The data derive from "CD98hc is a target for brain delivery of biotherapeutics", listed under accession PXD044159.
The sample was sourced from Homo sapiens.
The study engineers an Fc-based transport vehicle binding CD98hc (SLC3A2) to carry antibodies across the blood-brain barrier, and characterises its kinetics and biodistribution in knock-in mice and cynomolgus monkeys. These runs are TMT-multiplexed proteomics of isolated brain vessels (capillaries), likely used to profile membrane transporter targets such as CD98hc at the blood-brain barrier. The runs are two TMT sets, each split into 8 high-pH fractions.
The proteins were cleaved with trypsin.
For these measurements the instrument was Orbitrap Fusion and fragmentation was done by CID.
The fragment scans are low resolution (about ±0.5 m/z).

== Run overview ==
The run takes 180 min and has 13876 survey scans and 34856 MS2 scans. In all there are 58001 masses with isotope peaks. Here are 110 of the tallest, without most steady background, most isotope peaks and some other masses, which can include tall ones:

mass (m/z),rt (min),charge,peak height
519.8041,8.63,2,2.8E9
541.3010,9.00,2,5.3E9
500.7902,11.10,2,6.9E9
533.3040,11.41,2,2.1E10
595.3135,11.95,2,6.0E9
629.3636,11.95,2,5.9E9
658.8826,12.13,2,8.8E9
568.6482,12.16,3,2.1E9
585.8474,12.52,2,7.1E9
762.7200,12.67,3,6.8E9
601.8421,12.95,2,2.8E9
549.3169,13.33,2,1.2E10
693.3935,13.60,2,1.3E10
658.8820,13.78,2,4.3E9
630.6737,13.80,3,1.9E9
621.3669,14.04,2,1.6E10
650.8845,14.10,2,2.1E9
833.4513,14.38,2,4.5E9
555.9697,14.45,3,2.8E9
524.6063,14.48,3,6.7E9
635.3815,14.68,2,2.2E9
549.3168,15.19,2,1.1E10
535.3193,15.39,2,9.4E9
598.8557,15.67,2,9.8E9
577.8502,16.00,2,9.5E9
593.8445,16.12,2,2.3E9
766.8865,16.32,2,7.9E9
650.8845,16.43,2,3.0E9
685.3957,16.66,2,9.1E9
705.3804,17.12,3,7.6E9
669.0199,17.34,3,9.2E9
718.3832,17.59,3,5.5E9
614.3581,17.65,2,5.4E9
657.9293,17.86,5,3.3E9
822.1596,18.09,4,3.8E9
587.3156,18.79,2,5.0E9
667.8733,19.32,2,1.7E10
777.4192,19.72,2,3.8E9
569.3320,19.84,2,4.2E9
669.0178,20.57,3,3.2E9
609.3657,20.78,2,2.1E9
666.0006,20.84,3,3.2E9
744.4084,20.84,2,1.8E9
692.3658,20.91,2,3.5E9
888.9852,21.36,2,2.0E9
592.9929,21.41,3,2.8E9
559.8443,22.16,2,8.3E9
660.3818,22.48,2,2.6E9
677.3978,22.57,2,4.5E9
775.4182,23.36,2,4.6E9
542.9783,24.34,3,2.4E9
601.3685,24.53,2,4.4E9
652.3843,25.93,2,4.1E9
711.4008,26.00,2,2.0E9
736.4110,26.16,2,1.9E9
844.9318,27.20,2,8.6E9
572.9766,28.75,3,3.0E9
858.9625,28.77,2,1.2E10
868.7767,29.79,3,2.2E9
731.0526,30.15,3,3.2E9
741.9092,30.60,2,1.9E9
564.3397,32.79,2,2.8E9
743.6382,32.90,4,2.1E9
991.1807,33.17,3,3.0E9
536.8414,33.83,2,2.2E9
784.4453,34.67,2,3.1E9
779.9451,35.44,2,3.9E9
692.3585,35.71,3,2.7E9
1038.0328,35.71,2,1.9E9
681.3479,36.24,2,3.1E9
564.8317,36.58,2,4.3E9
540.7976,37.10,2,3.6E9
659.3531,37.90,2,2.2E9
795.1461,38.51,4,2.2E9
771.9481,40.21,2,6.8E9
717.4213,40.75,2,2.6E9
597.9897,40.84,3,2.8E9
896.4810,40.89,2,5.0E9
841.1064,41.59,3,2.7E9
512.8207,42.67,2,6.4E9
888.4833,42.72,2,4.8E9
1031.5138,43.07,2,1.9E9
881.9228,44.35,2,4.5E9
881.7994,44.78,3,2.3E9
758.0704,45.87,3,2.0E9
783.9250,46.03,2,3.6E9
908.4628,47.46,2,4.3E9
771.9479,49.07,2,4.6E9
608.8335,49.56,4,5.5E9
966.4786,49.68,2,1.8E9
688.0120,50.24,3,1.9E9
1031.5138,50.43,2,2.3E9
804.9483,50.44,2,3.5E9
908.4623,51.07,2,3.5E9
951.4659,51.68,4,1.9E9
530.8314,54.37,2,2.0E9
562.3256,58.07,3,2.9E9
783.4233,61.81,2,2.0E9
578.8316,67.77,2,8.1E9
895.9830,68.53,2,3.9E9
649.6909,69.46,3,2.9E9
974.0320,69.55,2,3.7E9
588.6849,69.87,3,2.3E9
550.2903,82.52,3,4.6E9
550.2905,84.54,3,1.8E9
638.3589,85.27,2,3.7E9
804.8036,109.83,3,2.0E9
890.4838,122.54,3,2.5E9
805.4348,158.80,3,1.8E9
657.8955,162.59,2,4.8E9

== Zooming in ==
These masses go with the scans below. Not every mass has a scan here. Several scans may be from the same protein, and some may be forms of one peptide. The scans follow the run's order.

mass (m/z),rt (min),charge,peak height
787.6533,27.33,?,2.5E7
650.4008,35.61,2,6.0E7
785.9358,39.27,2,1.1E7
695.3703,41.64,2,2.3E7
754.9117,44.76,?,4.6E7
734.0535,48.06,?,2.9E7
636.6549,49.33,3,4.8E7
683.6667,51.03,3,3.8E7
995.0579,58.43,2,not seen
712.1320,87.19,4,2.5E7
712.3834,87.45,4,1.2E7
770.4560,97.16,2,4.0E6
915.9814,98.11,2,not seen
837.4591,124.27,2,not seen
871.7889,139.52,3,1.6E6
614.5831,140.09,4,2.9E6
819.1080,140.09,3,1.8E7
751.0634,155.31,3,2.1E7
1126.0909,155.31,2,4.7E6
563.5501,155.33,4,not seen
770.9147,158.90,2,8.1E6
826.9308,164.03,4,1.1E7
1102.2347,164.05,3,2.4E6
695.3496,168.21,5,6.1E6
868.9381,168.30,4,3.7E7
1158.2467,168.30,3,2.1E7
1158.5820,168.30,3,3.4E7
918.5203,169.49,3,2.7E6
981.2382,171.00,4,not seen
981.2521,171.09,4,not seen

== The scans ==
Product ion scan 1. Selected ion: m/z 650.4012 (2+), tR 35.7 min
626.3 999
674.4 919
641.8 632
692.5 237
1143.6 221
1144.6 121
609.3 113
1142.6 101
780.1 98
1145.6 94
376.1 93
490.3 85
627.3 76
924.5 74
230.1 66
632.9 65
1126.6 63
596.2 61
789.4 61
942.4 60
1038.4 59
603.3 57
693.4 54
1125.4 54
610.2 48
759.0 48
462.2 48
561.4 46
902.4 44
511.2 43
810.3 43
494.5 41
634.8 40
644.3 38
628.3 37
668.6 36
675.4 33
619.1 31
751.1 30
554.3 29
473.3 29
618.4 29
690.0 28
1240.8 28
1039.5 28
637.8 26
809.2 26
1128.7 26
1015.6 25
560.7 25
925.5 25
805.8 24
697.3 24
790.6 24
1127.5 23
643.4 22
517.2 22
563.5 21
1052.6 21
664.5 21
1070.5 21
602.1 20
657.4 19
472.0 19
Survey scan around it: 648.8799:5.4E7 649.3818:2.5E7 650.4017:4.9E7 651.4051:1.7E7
Hits:
1. RQIIDAINK(+229.16) [0.99]
Protein: Collagen alpha-3(VI) chain (COL6A3, P12111)
Peaks accounted for:
626.3 b5
674.4 y4
641.8 p-H2O 2+
1143.6 y8
1144.6 y8 isotope
609.3 b5-NH3
376.1 y1
490.3 y2
627.3 b5 isotope
924.5 b8
1126.6 y8-NH3
789.4 y5
603.3 y3
610.2 b5-NH3 isotope
902.4 y6
511.2 b4
810.3 b7
675.4 y4 isotope
1015.6 y7
925.5 b8 isotope
697.3 b6
1127.5 y8-NH3 isotope
657.4 y4-NH3

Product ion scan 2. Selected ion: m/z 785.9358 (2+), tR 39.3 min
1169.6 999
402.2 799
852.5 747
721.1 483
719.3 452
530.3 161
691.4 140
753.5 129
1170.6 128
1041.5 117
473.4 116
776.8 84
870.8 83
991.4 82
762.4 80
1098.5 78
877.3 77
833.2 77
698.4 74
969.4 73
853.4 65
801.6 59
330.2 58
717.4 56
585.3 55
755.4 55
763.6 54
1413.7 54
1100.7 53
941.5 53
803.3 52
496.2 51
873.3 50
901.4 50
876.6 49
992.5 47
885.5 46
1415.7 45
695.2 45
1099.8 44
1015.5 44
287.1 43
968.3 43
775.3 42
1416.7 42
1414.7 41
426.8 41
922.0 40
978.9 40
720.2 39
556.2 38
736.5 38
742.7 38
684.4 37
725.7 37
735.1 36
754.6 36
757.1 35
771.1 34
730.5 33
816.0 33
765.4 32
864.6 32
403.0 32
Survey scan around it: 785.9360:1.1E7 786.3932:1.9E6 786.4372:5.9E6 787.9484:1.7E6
Hits:
1. (+229.16)-GDPGYPGPAGPK(+229.16) [0.99]
Protein: Collagen alpha-3(VI) chain (COL6A3, P12111)
Peaks accounted for:
1169.6 y10
402.2 b2
852.5 y7
719.3 b5
530.3 y3
691.4 a5
1170.6 y10 isotope
1041.5 b9
473.4 y2
776.8 p-H2O 2+
1098.5 b10
698.4 y5
853.4 y7 isotope
585.3 y10 2+
755.4 y6
873.3 b7
1015.5 y8
287.1 b1
426.8 y7 2+
720.2 b5 isotope
556.2 b4
403.0 b2 isotope

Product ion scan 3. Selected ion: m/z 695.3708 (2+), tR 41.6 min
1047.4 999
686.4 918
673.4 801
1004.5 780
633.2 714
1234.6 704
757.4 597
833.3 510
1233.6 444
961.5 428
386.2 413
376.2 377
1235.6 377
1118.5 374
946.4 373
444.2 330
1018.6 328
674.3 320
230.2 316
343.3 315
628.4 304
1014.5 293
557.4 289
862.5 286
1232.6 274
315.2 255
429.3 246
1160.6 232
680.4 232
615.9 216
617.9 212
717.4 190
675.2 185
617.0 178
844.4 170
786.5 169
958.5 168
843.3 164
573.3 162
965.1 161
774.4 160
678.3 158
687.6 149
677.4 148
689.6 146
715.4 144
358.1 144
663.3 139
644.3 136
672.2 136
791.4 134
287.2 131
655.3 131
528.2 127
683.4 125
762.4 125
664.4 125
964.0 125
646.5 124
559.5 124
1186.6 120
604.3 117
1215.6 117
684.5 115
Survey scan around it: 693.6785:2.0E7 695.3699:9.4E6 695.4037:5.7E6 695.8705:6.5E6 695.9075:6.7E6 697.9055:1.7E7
Hits:
1. (+229.16)-LTIAESNC(+57.02)PR [0.99]
Protein: Collagen alpha-3(VI) chain (COL6A3, P12111)
Peaks accounted for:
1047.4 y9
686.4 p-H2O 2+
633.2 y5
757.4 b5
833.3 y7
1118.5 b8
946.4 y8
444.2 b2
343.3 b1
628.4 b4
557.4 b3
315.2 a1
844.4 b6
958.5 b7
528.2 y4-H2O
762.4 y6
1215.6 b9

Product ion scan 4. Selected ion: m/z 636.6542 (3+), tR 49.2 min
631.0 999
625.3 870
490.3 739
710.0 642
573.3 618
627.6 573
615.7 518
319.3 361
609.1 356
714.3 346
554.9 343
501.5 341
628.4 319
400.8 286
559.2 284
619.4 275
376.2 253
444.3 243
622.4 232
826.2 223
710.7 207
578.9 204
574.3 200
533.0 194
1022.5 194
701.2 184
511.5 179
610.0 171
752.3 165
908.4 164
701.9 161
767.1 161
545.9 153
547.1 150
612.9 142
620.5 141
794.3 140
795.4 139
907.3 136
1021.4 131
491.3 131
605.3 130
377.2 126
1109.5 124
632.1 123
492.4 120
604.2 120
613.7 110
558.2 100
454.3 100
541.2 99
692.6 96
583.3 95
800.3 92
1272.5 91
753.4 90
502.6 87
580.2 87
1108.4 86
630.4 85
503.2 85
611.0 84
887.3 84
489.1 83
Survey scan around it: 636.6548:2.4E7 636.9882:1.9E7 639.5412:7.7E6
Hits:
1. TRPEFYLNSYM(+15.99)NK(+229.16) [0.99]
Protein: Collagen alpha-3(VI) chain (COL6A3, P12111)
Peaks accounted for:
490.3 y2
710.0 b11 2+
319.3 y3 2+
554.9 b9 2+
501.5 y6 2+
400.8 y4 2+
376.2 y1
444.3 y5 2+
826.2 y11 2+
511.5 b8 2+
767.1 b12 2+
545.9 b9-H2O 2+
794.3 b6
907.3 b7
1021.4 b8
491.3 y2 isotope
558.2 y7 2+
454.3 b7 2+
800.3 y4
1108.4 b9
887.3 y5

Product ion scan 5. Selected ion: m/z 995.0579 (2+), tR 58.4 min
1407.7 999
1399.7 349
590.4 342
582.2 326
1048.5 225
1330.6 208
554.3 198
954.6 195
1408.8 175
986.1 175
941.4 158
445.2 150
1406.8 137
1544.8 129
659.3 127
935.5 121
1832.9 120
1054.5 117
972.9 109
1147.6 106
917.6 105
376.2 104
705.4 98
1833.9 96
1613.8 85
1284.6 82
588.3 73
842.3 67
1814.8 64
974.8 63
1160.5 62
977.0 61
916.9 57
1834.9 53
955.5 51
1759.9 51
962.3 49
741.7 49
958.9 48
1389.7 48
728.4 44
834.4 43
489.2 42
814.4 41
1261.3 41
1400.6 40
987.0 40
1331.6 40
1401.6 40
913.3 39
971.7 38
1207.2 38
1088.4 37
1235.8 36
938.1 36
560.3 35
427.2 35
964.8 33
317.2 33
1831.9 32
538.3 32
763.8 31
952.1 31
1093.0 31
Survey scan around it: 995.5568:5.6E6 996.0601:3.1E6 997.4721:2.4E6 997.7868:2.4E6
Hits:
1. (+229.16)-SQHPYVLTEDTLK(+229.16) [0.99]
Protein: Collagen alpha-3(VI) chain (COL6A3, P12111)
Peaks accounted for:
1407.7 y10
1399.7 b10
590.4 y3
582.2 b3
1048.5 y7
554.3 a3
1408.8 y10 isotope
986.1 p-H2O 2+
941.4 b6
445.2 b2
1544.8 y11
935.5 y6
1054.5 b7
1147.6 y8
376.2 y1
705.4 y4
1613.8 b12
1284.6 b9
842.3 b5
1389.7 y10-H2O
834.4 y5
489.2 y2
814.4 a5
1400.6 b10 isotope
427.2 b2-H2O
317.2 b1
763.8 y11-H2O 2+

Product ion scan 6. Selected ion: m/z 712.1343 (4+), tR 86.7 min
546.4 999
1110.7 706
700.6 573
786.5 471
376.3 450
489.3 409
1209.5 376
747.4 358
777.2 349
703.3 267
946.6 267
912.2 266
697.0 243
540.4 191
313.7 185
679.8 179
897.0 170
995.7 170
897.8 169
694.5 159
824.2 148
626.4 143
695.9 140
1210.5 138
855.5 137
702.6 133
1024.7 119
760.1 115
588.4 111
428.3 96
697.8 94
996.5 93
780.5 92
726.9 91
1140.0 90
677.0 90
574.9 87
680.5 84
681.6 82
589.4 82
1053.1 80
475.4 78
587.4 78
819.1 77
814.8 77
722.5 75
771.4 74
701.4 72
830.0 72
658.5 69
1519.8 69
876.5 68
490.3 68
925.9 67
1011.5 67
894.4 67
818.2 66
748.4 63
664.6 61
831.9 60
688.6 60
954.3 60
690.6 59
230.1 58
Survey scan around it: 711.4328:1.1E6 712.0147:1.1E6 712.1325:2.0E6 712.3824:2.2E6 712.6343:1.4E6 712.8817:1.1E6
Hits:
1. (+229.16)-EATTDFTVDSRPLTQVGGDHIK(+229.16) [0.99]
Protein: Filamin-B (FLNB, O75369)
Peaks accounted for:
546.4 y13 3+
1110.7 b19 2+
700.6 y17 3+
786.5 b20 3+
376.3 y1
489.3 y2
1209.5 b9
747.4 b5
946.6 b15 2+
313.7 y3 2+
626.4 y3
1210.5 b9 isotope
855.5 y6
1024.7 b17 2+
428.3 y6 2+
697.8 y11 2+
996.5 b16 2+
780.5 y5-H2O or b20-H2O 3+
726.9 b11 2+
1053.1 b18 2+
819.1 y13 2+
830.0 y21 3+
490.3 y2 isotope
925.9 y15 2+
894.4 b6
748.4 b5 isotope
831.9 b13 2+
688.6 y11-H2O 2+

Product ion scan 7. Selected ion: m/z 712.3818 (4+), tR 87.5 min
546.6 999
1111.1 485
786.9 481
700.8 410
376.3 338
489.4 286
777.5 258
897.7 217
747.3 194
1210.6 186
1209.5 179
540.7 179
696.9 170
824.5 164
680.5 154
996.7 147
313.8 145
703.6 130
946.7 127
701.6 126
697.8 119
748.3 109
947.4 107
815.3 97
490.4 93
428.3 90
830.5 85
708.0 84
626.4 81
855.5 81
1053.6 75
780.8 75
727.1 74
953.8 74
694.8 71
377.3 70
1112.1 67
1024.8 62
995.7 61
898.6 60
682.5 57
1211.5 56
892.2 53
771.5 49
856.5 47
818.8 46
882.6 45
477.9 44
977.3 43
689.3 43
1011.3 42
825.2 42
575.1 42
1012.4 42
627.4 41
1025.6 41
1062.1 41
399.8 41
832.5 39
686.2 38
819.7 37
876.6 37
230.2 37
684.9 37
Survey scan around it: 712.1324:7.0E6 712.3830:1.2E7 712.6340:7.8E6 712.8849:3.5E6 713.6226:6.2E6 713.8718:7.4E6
Against scan 6, the neutral mass is about 0.99 Da heavier. Shared peaks include that scan's y2, y3, y3 2+, y6, y6 2+, y13 3+, y17 3+ and y21 3+.
Hits:
1. (+229.16)-EATTDFTVDSRPLTQ(+0.98)VGGDHIK(+229.16) [0.50]
2. (+229.16)-EATTDFTVDSRPLTQVGGDHIK(+229.16) as its M+1 isotope [0.25]
3. (+229.16)-EATTDFTVDSR(+0.98)PLTQVGGDHIK(+229.16) [0.05]
Protein: Filamin-B (FLNB, O75369), if the peptide is right
Peaks accounted for (best match):
546.6 y13 3+
1111.1 b19 2+
786.9 b20 3+
700.8 y17 3+
376.3 y1
489.4 y2
747.3 b5
1209.5 b9
996.7 b16 2+
313.8 y3 2+
748.3 b5 isotope
947.4 b15 2+
490.4 y2 isotope
428.3 y6 2+
830.5 y21 3+
708.0 p-H2O 4+
626.4 y3
855.5 y6
1053.6 b18 2+
727.1 b11 2+
377.3 y1 isotope
856.5 y6 isotope
882.6 b14 2+
477.9 y7 2+
627.4 y3 isotope
399.8 y5 2+

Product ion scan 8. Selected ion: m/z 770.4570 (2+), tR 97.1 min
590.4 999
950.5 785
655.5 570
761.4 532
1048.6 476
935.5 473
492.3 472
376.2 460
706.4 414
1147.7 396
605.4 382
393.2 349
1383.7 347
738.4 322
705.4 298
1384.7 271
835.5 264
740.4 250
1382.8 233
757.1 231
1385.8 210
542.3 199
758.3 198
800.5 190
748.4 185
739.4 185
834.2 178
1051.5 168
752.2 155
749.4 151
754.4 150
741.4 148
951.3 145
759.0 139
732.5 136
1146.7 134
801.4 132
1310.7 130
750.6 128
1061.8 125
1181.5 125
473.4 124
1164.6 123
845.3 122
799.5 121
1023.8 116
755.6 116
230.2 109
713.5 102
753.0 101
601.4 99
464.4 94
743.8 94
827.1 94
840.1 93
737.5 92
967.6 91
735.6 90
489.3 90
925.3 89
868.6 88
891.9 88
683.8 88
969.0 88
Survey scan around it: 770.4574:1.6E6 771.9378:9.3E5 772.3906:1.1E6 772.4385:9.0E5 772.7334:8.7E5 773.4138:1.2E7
Compared with scan 5, the neutral mass is about 449.20 Da lighter. Recurring here: scan 5's y1, y2, y3, y4, y6, y7 and y8. Moved by the same mass: that scan's b5 to 393.2 (b1 here), b6 to 492.3 (b2 here), b7 to 605.4 (b3 here), b9 to 835.5 (b5 here), b10 to 950.5 (b6 here).
Hits:
1. (+229.16)-YVLTEDTLK(+229.16) [0.99]
Protein: Collagen alpha-3(VI) chain (COL6A3, P12111)
Peaks accounted for:
590.4 y3
950.5 b6
761.4 p-H2O 2+
1048.6 y7
935.5 y6
492.3 b2
376.2 y1
706.4 b4
1147.7 y8
605.4 b3
393.2 b1
705.4 y4
835.5 b5
1051.5 b7
951.3 b6 isotope
1146.7 b8-H2O
1164.6 b8
464.4 a2
489.3 y2

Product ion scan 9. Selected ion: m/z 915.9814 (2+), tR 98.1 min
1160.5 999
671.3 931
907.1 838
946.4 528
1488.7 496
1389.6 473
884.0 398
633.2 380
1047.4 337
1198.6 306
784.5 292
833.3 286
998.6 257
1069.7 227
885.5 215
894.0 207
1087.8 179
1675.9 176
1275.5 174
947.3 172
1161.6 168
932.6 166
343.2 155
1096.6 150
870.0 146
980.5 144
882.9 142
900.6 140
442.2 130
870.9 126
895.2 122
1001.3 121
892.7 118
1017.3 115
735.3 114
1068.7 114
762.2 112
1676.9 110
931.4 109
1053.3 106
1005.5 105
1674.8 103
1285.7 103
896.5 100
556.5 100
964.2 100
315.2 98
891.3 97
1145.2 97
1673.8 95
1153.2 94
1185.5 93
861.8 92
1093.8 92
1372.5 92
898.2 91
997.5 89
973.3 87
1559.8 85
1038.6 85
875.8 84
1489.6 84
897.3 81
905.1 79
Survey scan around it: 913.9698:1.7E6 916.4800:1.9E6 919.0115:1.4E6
Compared with scan 3, the neutral mass is about 441.22 Da heavier. Recurring here: that scan's b1, y5, y6, y7, y8 and y9. Shifted by that mass: scan 3's b2 to 885.5 (b6 here), b3 to 998.6 (b7 here), b4 to 1069.7 (b8 here), b5 to 1198.6 (b9 here), b6 to 1285.7 (b10 here).
Hits:
1. (+229.16)-IVNDLTIAESNC(+57.02)PR [0.99]
Protein: Collagen alpha-3(VI) chain (COL6A3, P12111)
Peaks accounted for:
1160.5 y10
671.3 b4
907.1 p-H2O 2+
946.4 y8
1488.7 y13
1389.6 y12
633.2 y5
1047.4 y9
1198.6 b9
784.5 b5
833.3 y7
998.6 b7
1069.7 b8
885.5 b6
1275.5 y11
947.3 y8 isotope
1161.6 y10 isotope
343.2 b1
980.5 b7-H2O
442.2 b2
762.2 y6
1285.7 b10
556.5 b3
315.2 a1
1559.8 b12
1489.6 y13 isotope

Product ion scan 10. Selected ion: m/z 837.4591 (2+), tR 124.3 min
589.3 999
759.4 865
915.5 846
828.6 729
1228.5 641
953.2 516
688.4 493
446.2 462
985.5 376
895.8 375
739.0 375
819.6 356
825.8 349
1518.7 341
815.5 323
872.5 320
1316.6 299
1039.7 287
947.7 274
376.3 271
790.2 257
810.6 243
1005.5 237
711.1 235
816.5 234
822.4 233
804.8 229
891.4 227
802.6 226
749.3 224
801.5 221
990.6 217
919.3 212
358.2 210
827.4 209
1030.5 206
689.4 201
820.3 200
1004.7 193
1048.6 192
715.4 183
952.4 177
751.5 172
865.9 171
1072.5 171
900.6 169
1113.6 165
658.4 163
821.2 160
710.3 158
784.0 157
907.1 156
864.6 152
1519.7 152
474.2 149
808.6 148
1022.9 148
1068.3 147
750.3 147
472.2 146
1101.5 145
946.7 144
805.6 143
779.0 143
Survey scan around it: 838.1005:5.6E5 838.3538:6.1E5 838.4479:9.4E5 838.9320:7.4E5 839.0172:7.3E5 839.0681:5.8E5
Hits:
1. (+229.16)-QNTADILQDLTGR [0.90]
Protein: Phospholipid-transporting ATPase ABCA1 (ABCA1, O95477)
Peaks accounted for:
759.4 b5
915.5 y8
828.6 p-H2O 2+
1228.5 b9
446.2 y4
985.5 b7
872.5 b6
1316.6 y12
358.2 b1
1030.5 y9
1113.6 b8
472.2 b2
1101.5 y10

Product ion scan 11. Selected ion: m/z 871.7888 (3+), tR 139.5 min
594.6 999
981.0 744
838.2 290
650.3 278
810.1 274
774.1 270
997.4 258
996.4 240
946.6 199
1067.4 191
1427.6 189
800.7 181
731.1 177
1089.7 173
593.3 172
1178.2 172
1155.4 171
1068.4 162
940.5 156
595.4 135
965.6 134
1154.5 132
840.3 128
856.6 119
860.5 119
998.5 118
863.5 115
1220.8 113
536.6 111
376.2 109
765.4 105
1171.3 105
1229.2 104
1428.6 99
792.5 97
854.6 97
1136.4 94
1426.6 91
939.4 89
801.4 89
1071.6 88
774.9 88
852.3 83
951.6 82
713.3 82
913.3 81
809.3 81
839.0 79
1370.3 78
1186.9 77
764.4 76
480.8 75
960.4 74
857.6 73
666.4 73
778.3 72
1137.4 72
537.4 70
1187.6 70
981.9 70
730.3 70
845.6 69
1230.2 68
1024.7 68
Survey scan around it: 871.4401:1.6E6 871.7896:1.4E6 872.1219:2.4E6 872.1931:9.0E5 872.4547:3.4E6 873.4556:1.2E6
Hits:
1. (+229.16)-RDVVFLIDGSQSAGPEFQ(+0.98)YVR [0.85]
Protein: Collagen alpha-3(VI) chain (COL6A3, P12111)
Peaks accounted for:
594.6 b8 2+
838.2 b14 2+
774.1 b12 2+
996.4 y8
1067.4 y9
1068.4 y9 isotope
1154.5 y10
1426.6 y13
939.4 y7
713.3 y5
809.3 b13 2+
666.4 b10 2+
730.3 b11 2+
1024.7 b17 2+

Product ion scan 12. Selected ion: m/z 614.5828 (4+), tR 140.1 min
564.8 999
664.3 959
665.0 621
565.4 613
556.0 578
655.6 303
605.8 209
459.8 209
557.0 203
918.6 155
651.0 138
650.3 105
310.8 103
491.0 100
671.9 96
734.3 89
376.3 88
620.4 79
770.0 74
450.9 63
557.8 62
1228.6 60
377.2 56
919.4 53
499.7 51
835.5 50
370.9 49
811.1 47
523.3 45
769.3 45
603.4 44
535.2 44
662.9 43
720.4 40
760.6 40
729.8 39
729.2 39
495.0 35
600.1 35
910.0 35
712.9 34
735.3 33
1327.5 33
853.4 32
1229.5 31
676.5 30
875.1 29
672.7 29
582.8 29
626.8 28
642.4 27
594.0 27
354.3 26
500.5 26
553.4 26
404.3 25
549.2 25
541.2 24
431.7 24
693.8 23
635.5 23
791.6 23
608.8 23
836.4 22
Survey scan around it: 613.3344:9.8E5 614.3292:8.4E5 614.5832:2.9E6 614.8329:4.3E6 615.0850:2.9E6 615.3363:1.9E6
Hits:
1. GLHVVEVTYDDVPIPNSPFK(+229.16) [0.99]
Protein: Filamin-B (FLNB, O75369)
Peaks accounted for:
564.8 y8 2+
664.3 b12 2+
655.6 b12-H2O 2+
605.8 b11-H2O 2+
459.8 y6 2+
918.6 y6 or b17 2+
310.8 y3 2+
491.0 b9-H2O 2+
671.9 y10 2+
734.3 b7
376.3 y1
620.4 y3
1228.6 b11
835.5 b8
811.1 y12 2+
523.3 y2
603.4 y3-NH3
712.9 b13 2+
735.3 b7 isotope
1327.5 b12
1229.5 b11 isotope
875.1 b16 2+
635.5 b6
836.4 b8 isotope

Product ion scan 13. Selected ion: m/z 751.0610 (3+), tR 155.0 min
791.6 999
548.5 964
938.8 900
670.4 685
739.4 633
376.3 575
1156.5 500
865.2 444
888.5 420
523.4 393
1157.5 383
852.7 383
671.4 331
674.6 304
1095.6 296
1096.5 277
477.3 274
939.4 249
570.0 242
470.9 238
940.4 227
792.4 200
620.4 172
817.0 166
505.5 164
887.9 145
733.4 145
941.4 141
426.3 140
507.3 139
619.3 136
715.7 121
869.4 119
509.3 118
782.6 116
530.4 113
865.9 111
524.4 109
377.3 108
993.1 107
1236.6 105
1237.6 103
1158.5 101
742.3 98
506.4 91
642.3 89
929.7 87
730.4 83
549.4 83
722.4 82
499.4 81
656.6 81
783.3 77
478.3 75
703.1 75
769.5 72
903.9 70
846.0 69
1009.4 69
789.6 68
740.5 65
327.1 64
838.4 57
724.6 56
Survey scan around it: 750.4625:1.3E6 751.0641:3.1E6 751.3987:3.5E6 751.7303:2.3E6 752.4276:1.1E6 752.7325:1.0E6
Hits:
1. (+229.16)-EVYTFASEPNDVFFK(+229.16) [0.99]
Protein: Collagen alpha-3(VI) chain (COL6A3, P12111)
Peaks accounted for:
791.6 b12 2+
548.5 y7 2+
938.8 b14 2+
670.4 y3
376.3 y1
1156.5 b8
865.2 b13 2+
523.4 y2
1157.5 b8 isotope
671.4 y3 isotope
1095.6 y7
570.0 b8-H2O 2+
470.9 b6 2+
869.4 b5
524.4 y2 isotope
377.3 y1 isotope
742.3 b11 2+
929.7 b14-H2O 2+
722.4 b4
656.6 y9 2+
769.5 y4
1009.4 b7-H2O

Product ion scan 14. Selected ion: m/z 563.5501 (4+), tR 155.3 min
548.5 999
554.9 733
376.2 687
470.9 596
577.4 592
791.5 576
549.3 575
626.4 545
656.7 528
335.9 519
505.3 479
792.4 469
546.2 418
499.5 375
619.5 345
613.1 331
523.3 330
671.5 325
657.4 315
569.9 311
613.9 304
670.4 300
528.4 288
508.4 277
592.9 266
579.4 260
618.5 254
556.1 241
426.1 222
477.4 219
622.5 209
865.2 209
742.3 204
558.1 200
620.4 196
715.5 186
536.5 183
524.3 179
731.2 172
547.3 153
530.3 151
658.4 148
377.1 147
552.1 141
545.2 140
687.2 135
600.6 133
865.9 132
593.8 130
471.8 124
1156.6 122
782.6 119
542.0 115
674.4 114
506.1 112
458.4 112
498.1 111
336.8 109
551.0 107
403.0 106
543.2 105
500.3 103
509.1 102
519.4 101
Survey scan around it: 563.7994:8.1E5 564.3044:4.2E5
Same neutral mass as scan 13, in a different charge state and at about the same time. Shared peaks include scan 13's b11 2+, b12 2+, b13 2+, y1, y2, y3, y7 2+ and y9 2+.
Hits:
1. (+229.16)-EVYTFASEPNDVFFK(+229.16) [0.99]
Protein: Collagen alpha-3(VI) chain (COL6A3, P12111)
Peaks accounted for:
548.5 y7 2+
376.2 y1
791.5 b12 2+
656.7 y9 2+
335.9 y3 2+
505.3 y2-H2O or b7-H2O 2+
613.1 y8 2+
523.3 y2
569.9 b8-H2O 2+
670.4 y3
618.5 b9-H2O 2+
865.2 b13 2+
742.3 b11 2+
377.1 y1 isotope
1156.6 b8
782.6 b12-H2O 2+
458.4 b2

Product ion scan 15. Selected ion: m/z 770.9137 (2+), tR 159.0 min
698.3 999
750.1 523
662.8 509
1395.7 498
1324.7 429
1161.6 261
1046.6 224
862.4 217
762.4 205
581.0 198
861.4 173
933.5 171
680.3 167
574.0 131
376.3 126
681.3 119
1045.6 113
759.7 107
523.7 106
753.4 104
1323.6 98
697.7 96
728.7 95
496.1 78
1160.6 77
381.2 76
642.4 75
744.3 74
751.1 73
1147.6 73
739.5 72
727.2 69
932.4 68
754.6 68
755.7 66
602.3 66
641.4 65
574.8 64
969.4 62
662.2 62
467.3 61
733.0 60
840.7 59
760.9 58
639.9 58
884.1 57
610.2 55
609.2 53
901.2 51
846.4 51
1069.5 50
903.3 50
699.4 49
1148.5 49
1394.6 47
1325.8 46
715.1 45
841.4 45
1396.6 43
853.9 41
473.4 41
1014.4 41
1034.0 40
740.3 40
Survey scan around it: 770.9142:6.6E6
Hits:
1. (+229.16)-ALNLGYALDYAQ [0.99]
Protein: Collagen alpha-3(VI) chain (COL6A3, P12111)
Peaks accounted for:
698.3 b5
861.4 b6
680.3 b5-H2O or y6
1045.6 b8
1323.6 b10
496.1 y4
1160.6 b9
381.2 y3
932.4 b7
641.4 b4
662.2 y6-H2O
609.2 y5
699.4 b5 isotope
1394.6 b11

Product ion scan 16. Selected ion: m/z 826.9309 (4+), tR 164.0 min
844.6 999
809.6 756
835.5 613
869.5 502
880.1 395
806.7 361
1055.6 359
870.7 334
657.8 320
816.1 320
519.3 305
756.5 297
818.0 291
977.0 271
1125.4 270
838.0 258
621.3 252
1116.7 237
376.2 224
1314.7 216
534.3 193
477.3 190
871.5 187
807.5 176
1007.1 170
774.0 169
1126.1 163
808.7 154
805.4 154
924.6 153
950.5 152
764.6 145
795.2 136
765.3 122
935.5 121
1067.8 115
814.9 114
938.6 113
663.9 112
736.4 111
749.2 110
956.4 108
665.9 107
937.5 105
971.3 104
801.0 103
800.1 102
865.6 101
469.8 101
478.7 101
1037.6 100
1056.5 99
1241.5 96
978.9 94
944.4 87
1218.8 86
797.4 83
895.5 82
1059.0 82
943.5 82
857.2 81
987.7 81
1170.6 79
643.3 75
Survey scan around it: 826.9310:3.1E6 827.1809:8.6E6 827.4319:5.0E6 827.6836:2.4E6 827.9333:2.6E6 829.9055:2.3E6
Hits:
1. (+229.16)-VGEAGLLSVDC(+57.02)SEAGPGALGLEAVSDSGTK(+229.16) [0.99]
Protein: Filamin-B (FLNB, O75369)
Peaks accounted for:
844.6 y16 2+
809.6 b14 2+
835.5 y16-H2O 2+
869.5 b7
880.1 y17 2+
1055.6 b9
816.1 y15 2+
756.5 b6
1125.4 y21 2+
838.0 b15 2+
621.3 y4
376.2 y1
534.3 y3
477.3 y2
1007.1 b19 2+
805.4 y6-H2O
950.5 b18 2+
736.4 y5
956.4 b8
1037.6 b9-H2O
1056.5 b9 isotope
944.4 y18 2+
1218.8 y23 2+
1170.6 b10
643.3 b5

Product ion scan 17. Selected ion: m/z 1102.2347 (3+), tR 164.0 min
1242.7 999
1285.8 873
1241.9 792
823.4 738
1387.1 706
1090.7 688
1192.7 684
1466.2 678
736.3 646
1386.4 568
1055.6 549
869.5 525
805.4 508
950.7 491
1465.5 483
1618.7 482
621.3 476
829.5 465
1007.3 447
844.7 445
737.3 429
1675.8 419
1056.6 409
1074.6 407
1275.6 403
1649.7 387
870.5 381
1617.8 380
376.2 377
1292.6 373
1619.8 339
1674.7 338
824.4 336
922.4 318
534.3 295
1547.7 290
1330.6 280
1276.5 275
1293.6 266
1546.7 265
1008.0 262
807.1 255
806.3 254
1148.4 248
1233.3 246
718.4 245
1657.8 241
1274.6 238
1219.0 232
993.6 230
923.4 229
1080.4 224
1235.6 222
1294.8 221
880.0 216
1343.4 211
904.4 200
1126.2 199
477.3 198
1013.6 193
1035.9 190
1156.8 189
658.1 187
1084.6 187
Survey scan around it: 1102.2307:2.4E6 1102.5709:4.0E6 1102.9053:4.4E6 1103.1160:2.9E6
Same neutral mass as scan 16, in a different charge state and at about the same time. Recurring here: that scan's y1, y2, y3, y4, y5, y16 2+, y17 2+ and y23 2+.
Hits:
1. (+229.16)-VGEAGLLSVDC(+57.02)SEAGPGALGLEAVSDSGTK(+229.16) [0.99]
Protein: Filamin-B (FLNB, O75369)
Peaks accounted for:
1241.9 b24 2+
823.4 y6
736.3 y5
1386.4 b27 2+
1055.6 b9
869.5 b7
950.7 b18 2+
1465.5 b29 2+
621.3 y4
1007.3 b19 2+
844.7 y16 2+
1675.8 b15 isotope
1056.6 b9 isotope
1617.8 b14
376.2 y1
1292.6 y11
1674.7 b15
824.4 y6 isotope
922.4 y7
534.3 y3
1547.7 b13 isotope
1330.6 b11
1293.6 y11 isotope
1546.7 b13
807.1 y15-H2O 2+
718.4 y5-H2O
1274.6 y11-H2O
1219.0 y23 2+
993.6 y8
923.4 y7 isotope
1235.6 y10
880.0 y17 2+
904.4 y7-H2O
477.3 y2
1035.9 b20 2+
1156.8 b22 2+

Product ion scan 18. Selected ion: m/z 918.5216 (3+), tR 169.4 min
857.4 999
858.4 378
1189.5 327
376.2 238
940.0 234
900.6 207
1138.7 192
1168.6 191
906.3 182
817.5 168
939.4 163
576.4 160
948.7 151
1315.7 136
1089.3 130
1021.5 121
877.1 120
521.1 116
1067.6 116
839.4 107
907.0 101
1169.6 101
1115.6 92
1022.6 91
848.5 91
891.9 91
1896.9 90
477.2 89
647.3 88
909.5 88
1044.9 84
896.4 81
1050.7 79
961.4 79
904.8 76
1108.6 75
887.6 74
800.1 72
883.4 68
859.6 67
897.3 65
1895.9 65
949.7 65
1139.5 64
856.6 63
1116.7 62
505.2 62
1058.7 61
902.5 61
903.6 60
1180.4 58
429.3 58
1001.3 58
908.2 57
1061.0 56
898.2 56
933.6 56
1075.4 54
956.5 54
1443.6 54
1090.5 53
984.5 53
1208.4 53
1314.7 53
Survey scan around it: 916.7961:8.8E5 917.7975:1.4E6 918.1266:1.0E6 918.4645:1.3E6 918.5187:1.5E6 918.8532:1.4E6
Hits:
1. (+229.16)-DNLGEVPLTPTEEASLPLAVTK(+229.16) as its M+1 isotope [0.90]
Protein: Neurobeachin-like protein 2 (NBEAL2, Q6ZNJ1)
Peaks accounted for:
857.4 b6 or y6
1189.5 b21 2+
376.2 y1
1138.7 b20 2+ or y20-H2O 2+
1168.6 b9
939.4 b16-H2O 2+ or y16-H2O 2+
576.4 y3
948.7 y16 2+ or b16 2+
1089.3 b19 2+
1067.6 b8
839.4 b6-H2O or b14-H2O 2+
1169.6 b9 isotope
848.5 b14 2+
891.9 b15 2+
1896.9 b16 isotope
477.2 y2
647.3 y4
1895.9 b16

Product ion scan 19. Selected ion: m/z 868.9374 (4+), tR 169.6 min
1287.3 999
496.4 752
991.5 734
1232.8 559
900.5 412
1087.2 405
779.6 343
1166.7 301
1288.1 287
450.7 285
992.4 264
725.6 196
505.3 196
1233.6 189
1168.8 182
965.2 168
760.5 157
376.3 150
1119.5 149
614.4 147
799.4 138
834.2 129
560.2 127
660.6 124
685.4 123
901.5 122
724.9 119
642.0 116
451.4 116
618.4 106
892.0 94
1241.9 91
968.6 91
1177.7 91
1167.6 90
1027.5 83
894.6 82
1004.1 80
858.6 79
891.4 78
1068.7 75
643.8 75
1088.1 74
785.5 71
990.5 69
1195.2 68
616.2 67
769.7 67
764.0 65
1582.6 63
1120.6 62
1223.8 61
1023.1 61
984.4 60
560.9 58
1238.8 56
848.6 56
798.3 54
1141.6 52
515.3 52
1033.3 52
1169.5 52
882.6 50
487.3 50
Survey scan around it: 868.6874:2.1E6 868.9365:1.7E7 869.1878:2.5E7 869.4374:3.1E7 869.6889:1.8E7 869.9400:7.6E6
Hits:
1. (+229.16)-VSVVANTPSGPVEAFDFDEYQPEM(+15.99)LEK(+229.16) [0.99]
Protein: Collagen alpha-3(VI) chain (COL6A3, P12111)
Peaks accounted for:
1287.3 y20 2+
496.4 y6 2+
991.5 y6
1232.8 b21-H2O 2+
900.5 b7 or b16 2+
1087.2 b19-H2O 2+
1166.7 y17 2+
450.7 b7 2+
992.4 y6 isotope
505.3 y2
1168.8 b20-H2O 2+
965.2 b17-H2O 2+
760.5 b14-H2O 2+
376.3 y1
1119.5 y7
614.4 b4
799.4 b6
834.2 b15-H2O 2+
560.2 y7 2+
685.4 b5
724.9 b13-H2O 2+
642.0 y8 2+
618.4 y3
1241.9 b21 2+
968.6 y13 2+
1177.7 b20 2+
894.6 y5
1004.1 y14 2+
891.4 b16-H2O 2+
1068.7 y15 2+
1195.2 y18 2+
769.7 b14 2+
764.0 y10 2+
1120.6 y7 isotope
1141.6 b10
515.3 b3
882.6 b7-H2O

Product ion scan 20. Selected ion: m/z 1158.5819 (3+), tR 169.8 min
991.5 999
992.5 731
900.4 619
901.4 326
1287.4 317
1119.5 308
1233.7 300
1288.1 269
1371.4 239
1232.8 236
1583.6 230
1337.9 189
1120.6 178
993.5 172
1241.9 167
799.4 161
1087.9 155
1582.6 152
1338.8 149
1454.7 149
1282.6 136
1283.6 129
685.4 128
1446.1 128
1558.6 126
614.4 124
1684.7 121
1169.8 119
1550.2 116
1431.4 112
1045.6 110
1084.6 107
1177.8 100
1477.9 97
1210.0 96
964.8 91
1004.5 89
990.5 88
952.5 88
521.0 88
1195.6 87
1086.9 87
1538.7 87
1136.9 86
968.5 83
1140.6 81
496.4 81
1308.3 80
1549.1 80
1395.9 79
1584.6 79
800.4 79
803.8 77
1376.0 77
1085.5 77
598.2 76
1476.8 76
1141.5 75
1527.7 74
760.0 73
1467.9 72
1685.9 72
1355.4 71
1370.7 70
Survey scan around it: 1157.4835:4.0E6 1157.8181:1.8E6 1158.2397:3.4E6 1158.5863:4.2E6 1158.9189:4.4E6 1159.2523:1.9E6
Hits:
1. (+229.16)-VSVVANTPSGPVEAFDFDEYQPEM(+15.99)LEK(+229.16) as its M+1 isotope [0.75]
2. (+229.16)-VSVVANTPSGPVEAFDFDEYQ(+0.98)PEM(+15.99)LEK(+229.16) [0.10]
A deamidated peptide is hard to tell from a heavier isotope of the unmodified one.
Protein: Collagen alpha-3(VI) chain (COL6A3, P12111), if the peptide is right
Peaks accounted for (best match):
991.5 y6
992.5 y6 isotope
900.4 b16 2+ or b7
1287.4 y20 2+
1119.5 y7
1337.9 y21 2+ or b12
1120.6 y7 isotope
1241.9 b21 2+
799.4 b6
1282.6 y8
1283.6 y8 isotope
685.4 b5
614.4 b4
1084.6 b9
1177.8 b20 2+
968.5 y13 2+
496.4 y6 2+
1549.1 b26 2+
800.4 b6 isotope
1085.5 b9 isotope

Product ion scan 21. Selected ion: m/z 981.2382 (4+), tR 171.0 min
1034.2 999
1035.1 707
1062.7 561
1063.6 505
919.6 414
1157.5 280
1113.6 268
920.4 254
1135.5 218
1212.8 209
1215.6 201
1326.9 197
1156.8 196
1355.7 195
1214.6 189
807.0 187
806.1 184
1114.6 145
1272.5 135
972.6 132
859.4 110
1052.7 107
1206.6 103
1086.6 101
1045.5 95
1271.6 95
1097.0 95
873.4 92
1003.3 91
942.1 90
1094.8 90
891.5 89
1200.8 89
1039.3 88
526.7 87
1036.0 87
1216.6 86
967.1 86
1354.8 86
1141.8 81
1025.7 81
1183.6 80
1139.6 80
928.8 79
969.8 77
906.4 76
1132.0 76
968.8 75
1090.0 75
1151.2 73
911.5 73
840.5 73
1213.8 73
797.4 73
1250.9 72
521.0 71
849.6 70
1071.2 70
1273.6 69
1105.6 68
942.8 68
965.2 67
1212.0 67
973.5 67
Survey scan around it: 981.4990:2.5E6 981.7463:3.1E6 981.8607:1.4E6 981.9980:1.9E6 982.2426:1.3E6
Hits:
1. (+229.16)-FPGDQVVNGAGPELSTGPSPGSPTLDIDQSIEQLNR [0.90]
Protein: Tensin-3 (TNS3, Q68CZ2)
Peaks accounted for:
1034.2 y19 2+
1062.7 y20 2+
1215.6 y10
1156.8 y22 2+
1214.6 b10
972.6 b7
859.4 y7
1086.6 b8
1271.6 b11
873.4 b6
942.1 y17 2+
1216.6 y10 isotope
1354.8 y26 2+
1132.0 b22-H2O 2+
973.5 b7 isotope

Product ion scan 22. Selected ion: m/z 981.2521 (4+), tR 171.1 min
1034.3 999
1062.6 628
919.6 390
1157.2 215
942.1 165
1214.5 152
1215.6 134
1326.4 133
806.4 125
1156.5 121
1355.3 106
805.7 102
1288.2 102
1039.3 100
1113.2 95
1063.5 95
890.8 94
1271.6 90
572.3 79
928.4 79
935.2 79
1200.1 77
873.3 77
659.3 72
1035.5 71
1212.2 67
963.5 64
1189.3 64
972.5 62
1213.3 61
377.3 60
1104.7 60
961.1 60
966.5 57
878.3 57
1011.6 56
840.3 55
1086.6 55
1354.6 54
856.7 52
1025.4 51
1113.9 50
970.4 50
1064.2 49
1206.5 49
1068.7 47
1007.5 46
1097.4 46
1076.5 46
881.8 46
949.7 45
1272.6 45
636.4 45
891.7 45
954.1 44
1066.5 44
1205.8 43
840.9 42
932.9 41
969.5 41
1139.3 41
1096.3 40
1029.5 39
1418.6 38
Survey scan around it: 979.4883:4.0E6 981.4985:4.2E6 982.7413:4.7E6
Same precursor as scan 21 and at about the same time. Recurring here: scan 21's b8, b10, b11, y10, y17 2+, y19 2+, y20 2+ and y22 2+.
Hits:
1. (+229.16)-FPGDQVVNGAGPELSTGPSPGSPTLDIDQSIEQLNR [0.90]
Protein: Tensin-3 (TNS3, Q68CZ2)
Peaks accounted for:
1034.3 y19 2+
1062.6 y20 2+
919.6 b17-H2O 2+
942.1 y17 2+
1214.5 b10
1215.6 y10
1326.4 y25 2+
1156.5 y22 2+
1113.2 y21 2+
1271.6 b11
873.3 b6
659.3 y5
972.5 b7
377.3 b1
1086.6 b8
1272.6 b11 isotope
969.5 y8-H2O
1418.6 y28 2+

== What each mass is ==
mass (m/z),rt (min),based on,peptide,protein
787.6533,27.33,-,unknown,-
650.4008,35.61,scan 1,RQIIDAINK(+229.16),COL6A3
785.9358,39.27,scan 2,(+229.16)-GDPGYPGPAGPK(+229.16),COL6A3
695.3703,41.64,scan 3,(+229.16)-LTIAESNC(+57.02)PR,COL6A3
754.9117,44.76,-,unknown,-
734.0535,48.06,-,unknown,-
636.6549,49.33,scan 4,TRPEFYLNSYM(+15.99)NK(+229.16),COL6A3
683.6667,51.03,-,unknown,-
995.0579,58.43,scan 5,(+229.16)-SQHPYVLTEDTLK(+229.16),COL6A3
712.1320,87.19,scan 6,(+229.16)-EATTDFTVDSRPLTQVGGDHIK(+229.16),FLNB
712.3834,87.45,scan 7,(+229.16)-EATTDFTVDSRPLTQ(+0.98)VGGDHIK(+229.16) (uncertain),"FLNB, if the peptide is right"
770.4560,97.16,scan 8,(+229.16)-YVLTEDTLK(+229.16),COL6A3
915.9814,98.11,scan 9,(+229.16)-IVNDLTIAESNC(+57.02)PR,COL6A3
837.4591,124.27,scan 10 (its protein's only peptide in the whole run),(+229.16)-QNTADILQDLTGR,ABCA1 (rests on one peptide)
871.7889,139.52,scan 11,(+229.16)-RDVVFLIDGSQSAGPEFQ(+0.98)YVR,COL6A3
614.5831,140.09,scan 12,GLHVVEVTYDDVPIPNSPFK(+229.16),FLNB
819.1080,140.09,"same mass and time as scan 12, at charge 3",GLHVVEVTYDDVPIPNSPFK(+229.16),FLNB
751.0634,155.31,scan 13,(+229.16)-EVYTFASEPNDVFFK(+229.16),COL6A3
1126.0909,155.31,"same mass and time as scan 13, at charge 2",(+229.16)-EVYTFASEPNDVFFK(+229.16),COL6A3
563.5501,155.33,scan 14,(+229.16)-EVYTFASEPNDVFFK(+229.16),COL6A3
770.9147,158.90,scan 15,(+229.16)-ALNLGYALDYAQ,COL6A3
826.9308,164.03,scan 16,(+229.16)-VGEAGLLSVDC(+57.02)SEAGPGALGLEAVSDSGTK(+229.16),FLNB
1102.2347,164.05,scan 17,(+229.16)-VGEAGLLSVDC(+57.02)SEAGPGALGLEAVSDSGTK(+229.16),FLNB
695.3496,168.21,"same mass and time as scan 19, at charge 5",(+229.16)-VSVVANTPSGPVEAFDFDEYQPEM(+15.99)LEK(+229.16),COL6A3
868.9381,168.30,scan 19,(+229.16)-VSVVANTPSGPVEAFDFDEYQPEM(+15.99)LEK(+229.16),COL6A3
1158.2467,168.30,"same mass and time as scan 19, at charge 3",(+229.16)-VSVVANTPSGPVEAFDFDEYQPEM(+15.99)LEK(+229.16),COL6A3
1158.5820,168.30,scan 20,(+229.16)-VSVVANTPSGPVEAFDFDEYQPEM(+15.99)LEK(+229.16) as its M+1 isotope (uncertain),"COL6A3, if the peptide is right"
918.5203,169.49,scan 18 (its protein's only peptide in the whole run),(+229.16)-DNLGEVPLTPTEEASLPLAVTK(+229.16) as its M+1 isotope,NBEAL2 (rests on one peptide)
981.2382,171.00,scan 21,(+229.16)-FPGDQVVNGAGPELSTGPSPGSPTLDIDQSIEQLNR,TNS3
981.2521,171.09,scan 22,(+229.16)-FPGDQVVNGAGPELSTGPSPGSPTLDIDQSIEQLNR,TNS3

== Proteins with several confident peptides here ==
- Scans 1, 2, 3, 4, 5, 8, 9, 11, 13, 14, 15 and 19: 11 peptides of Collagen alpha-3(VI) chain (COL6A3, P12111). These scans cover residues 913-924, 1076-1088, 1232-1252, 1700-1708, 1887-1913, 1919-1931, 2356-2367, 2428-2441 and 2782-2796 of its 3177 residues. Scan 20 may belong here too.
- Scans 6, 12, 16 and 17: 3 peptides of Filamin-B (FLNB, O75369). These scans cover residues 1148-1177, 1246-1267 and 1300-1319 of its 2602 residues. Scan 7 may belong here too.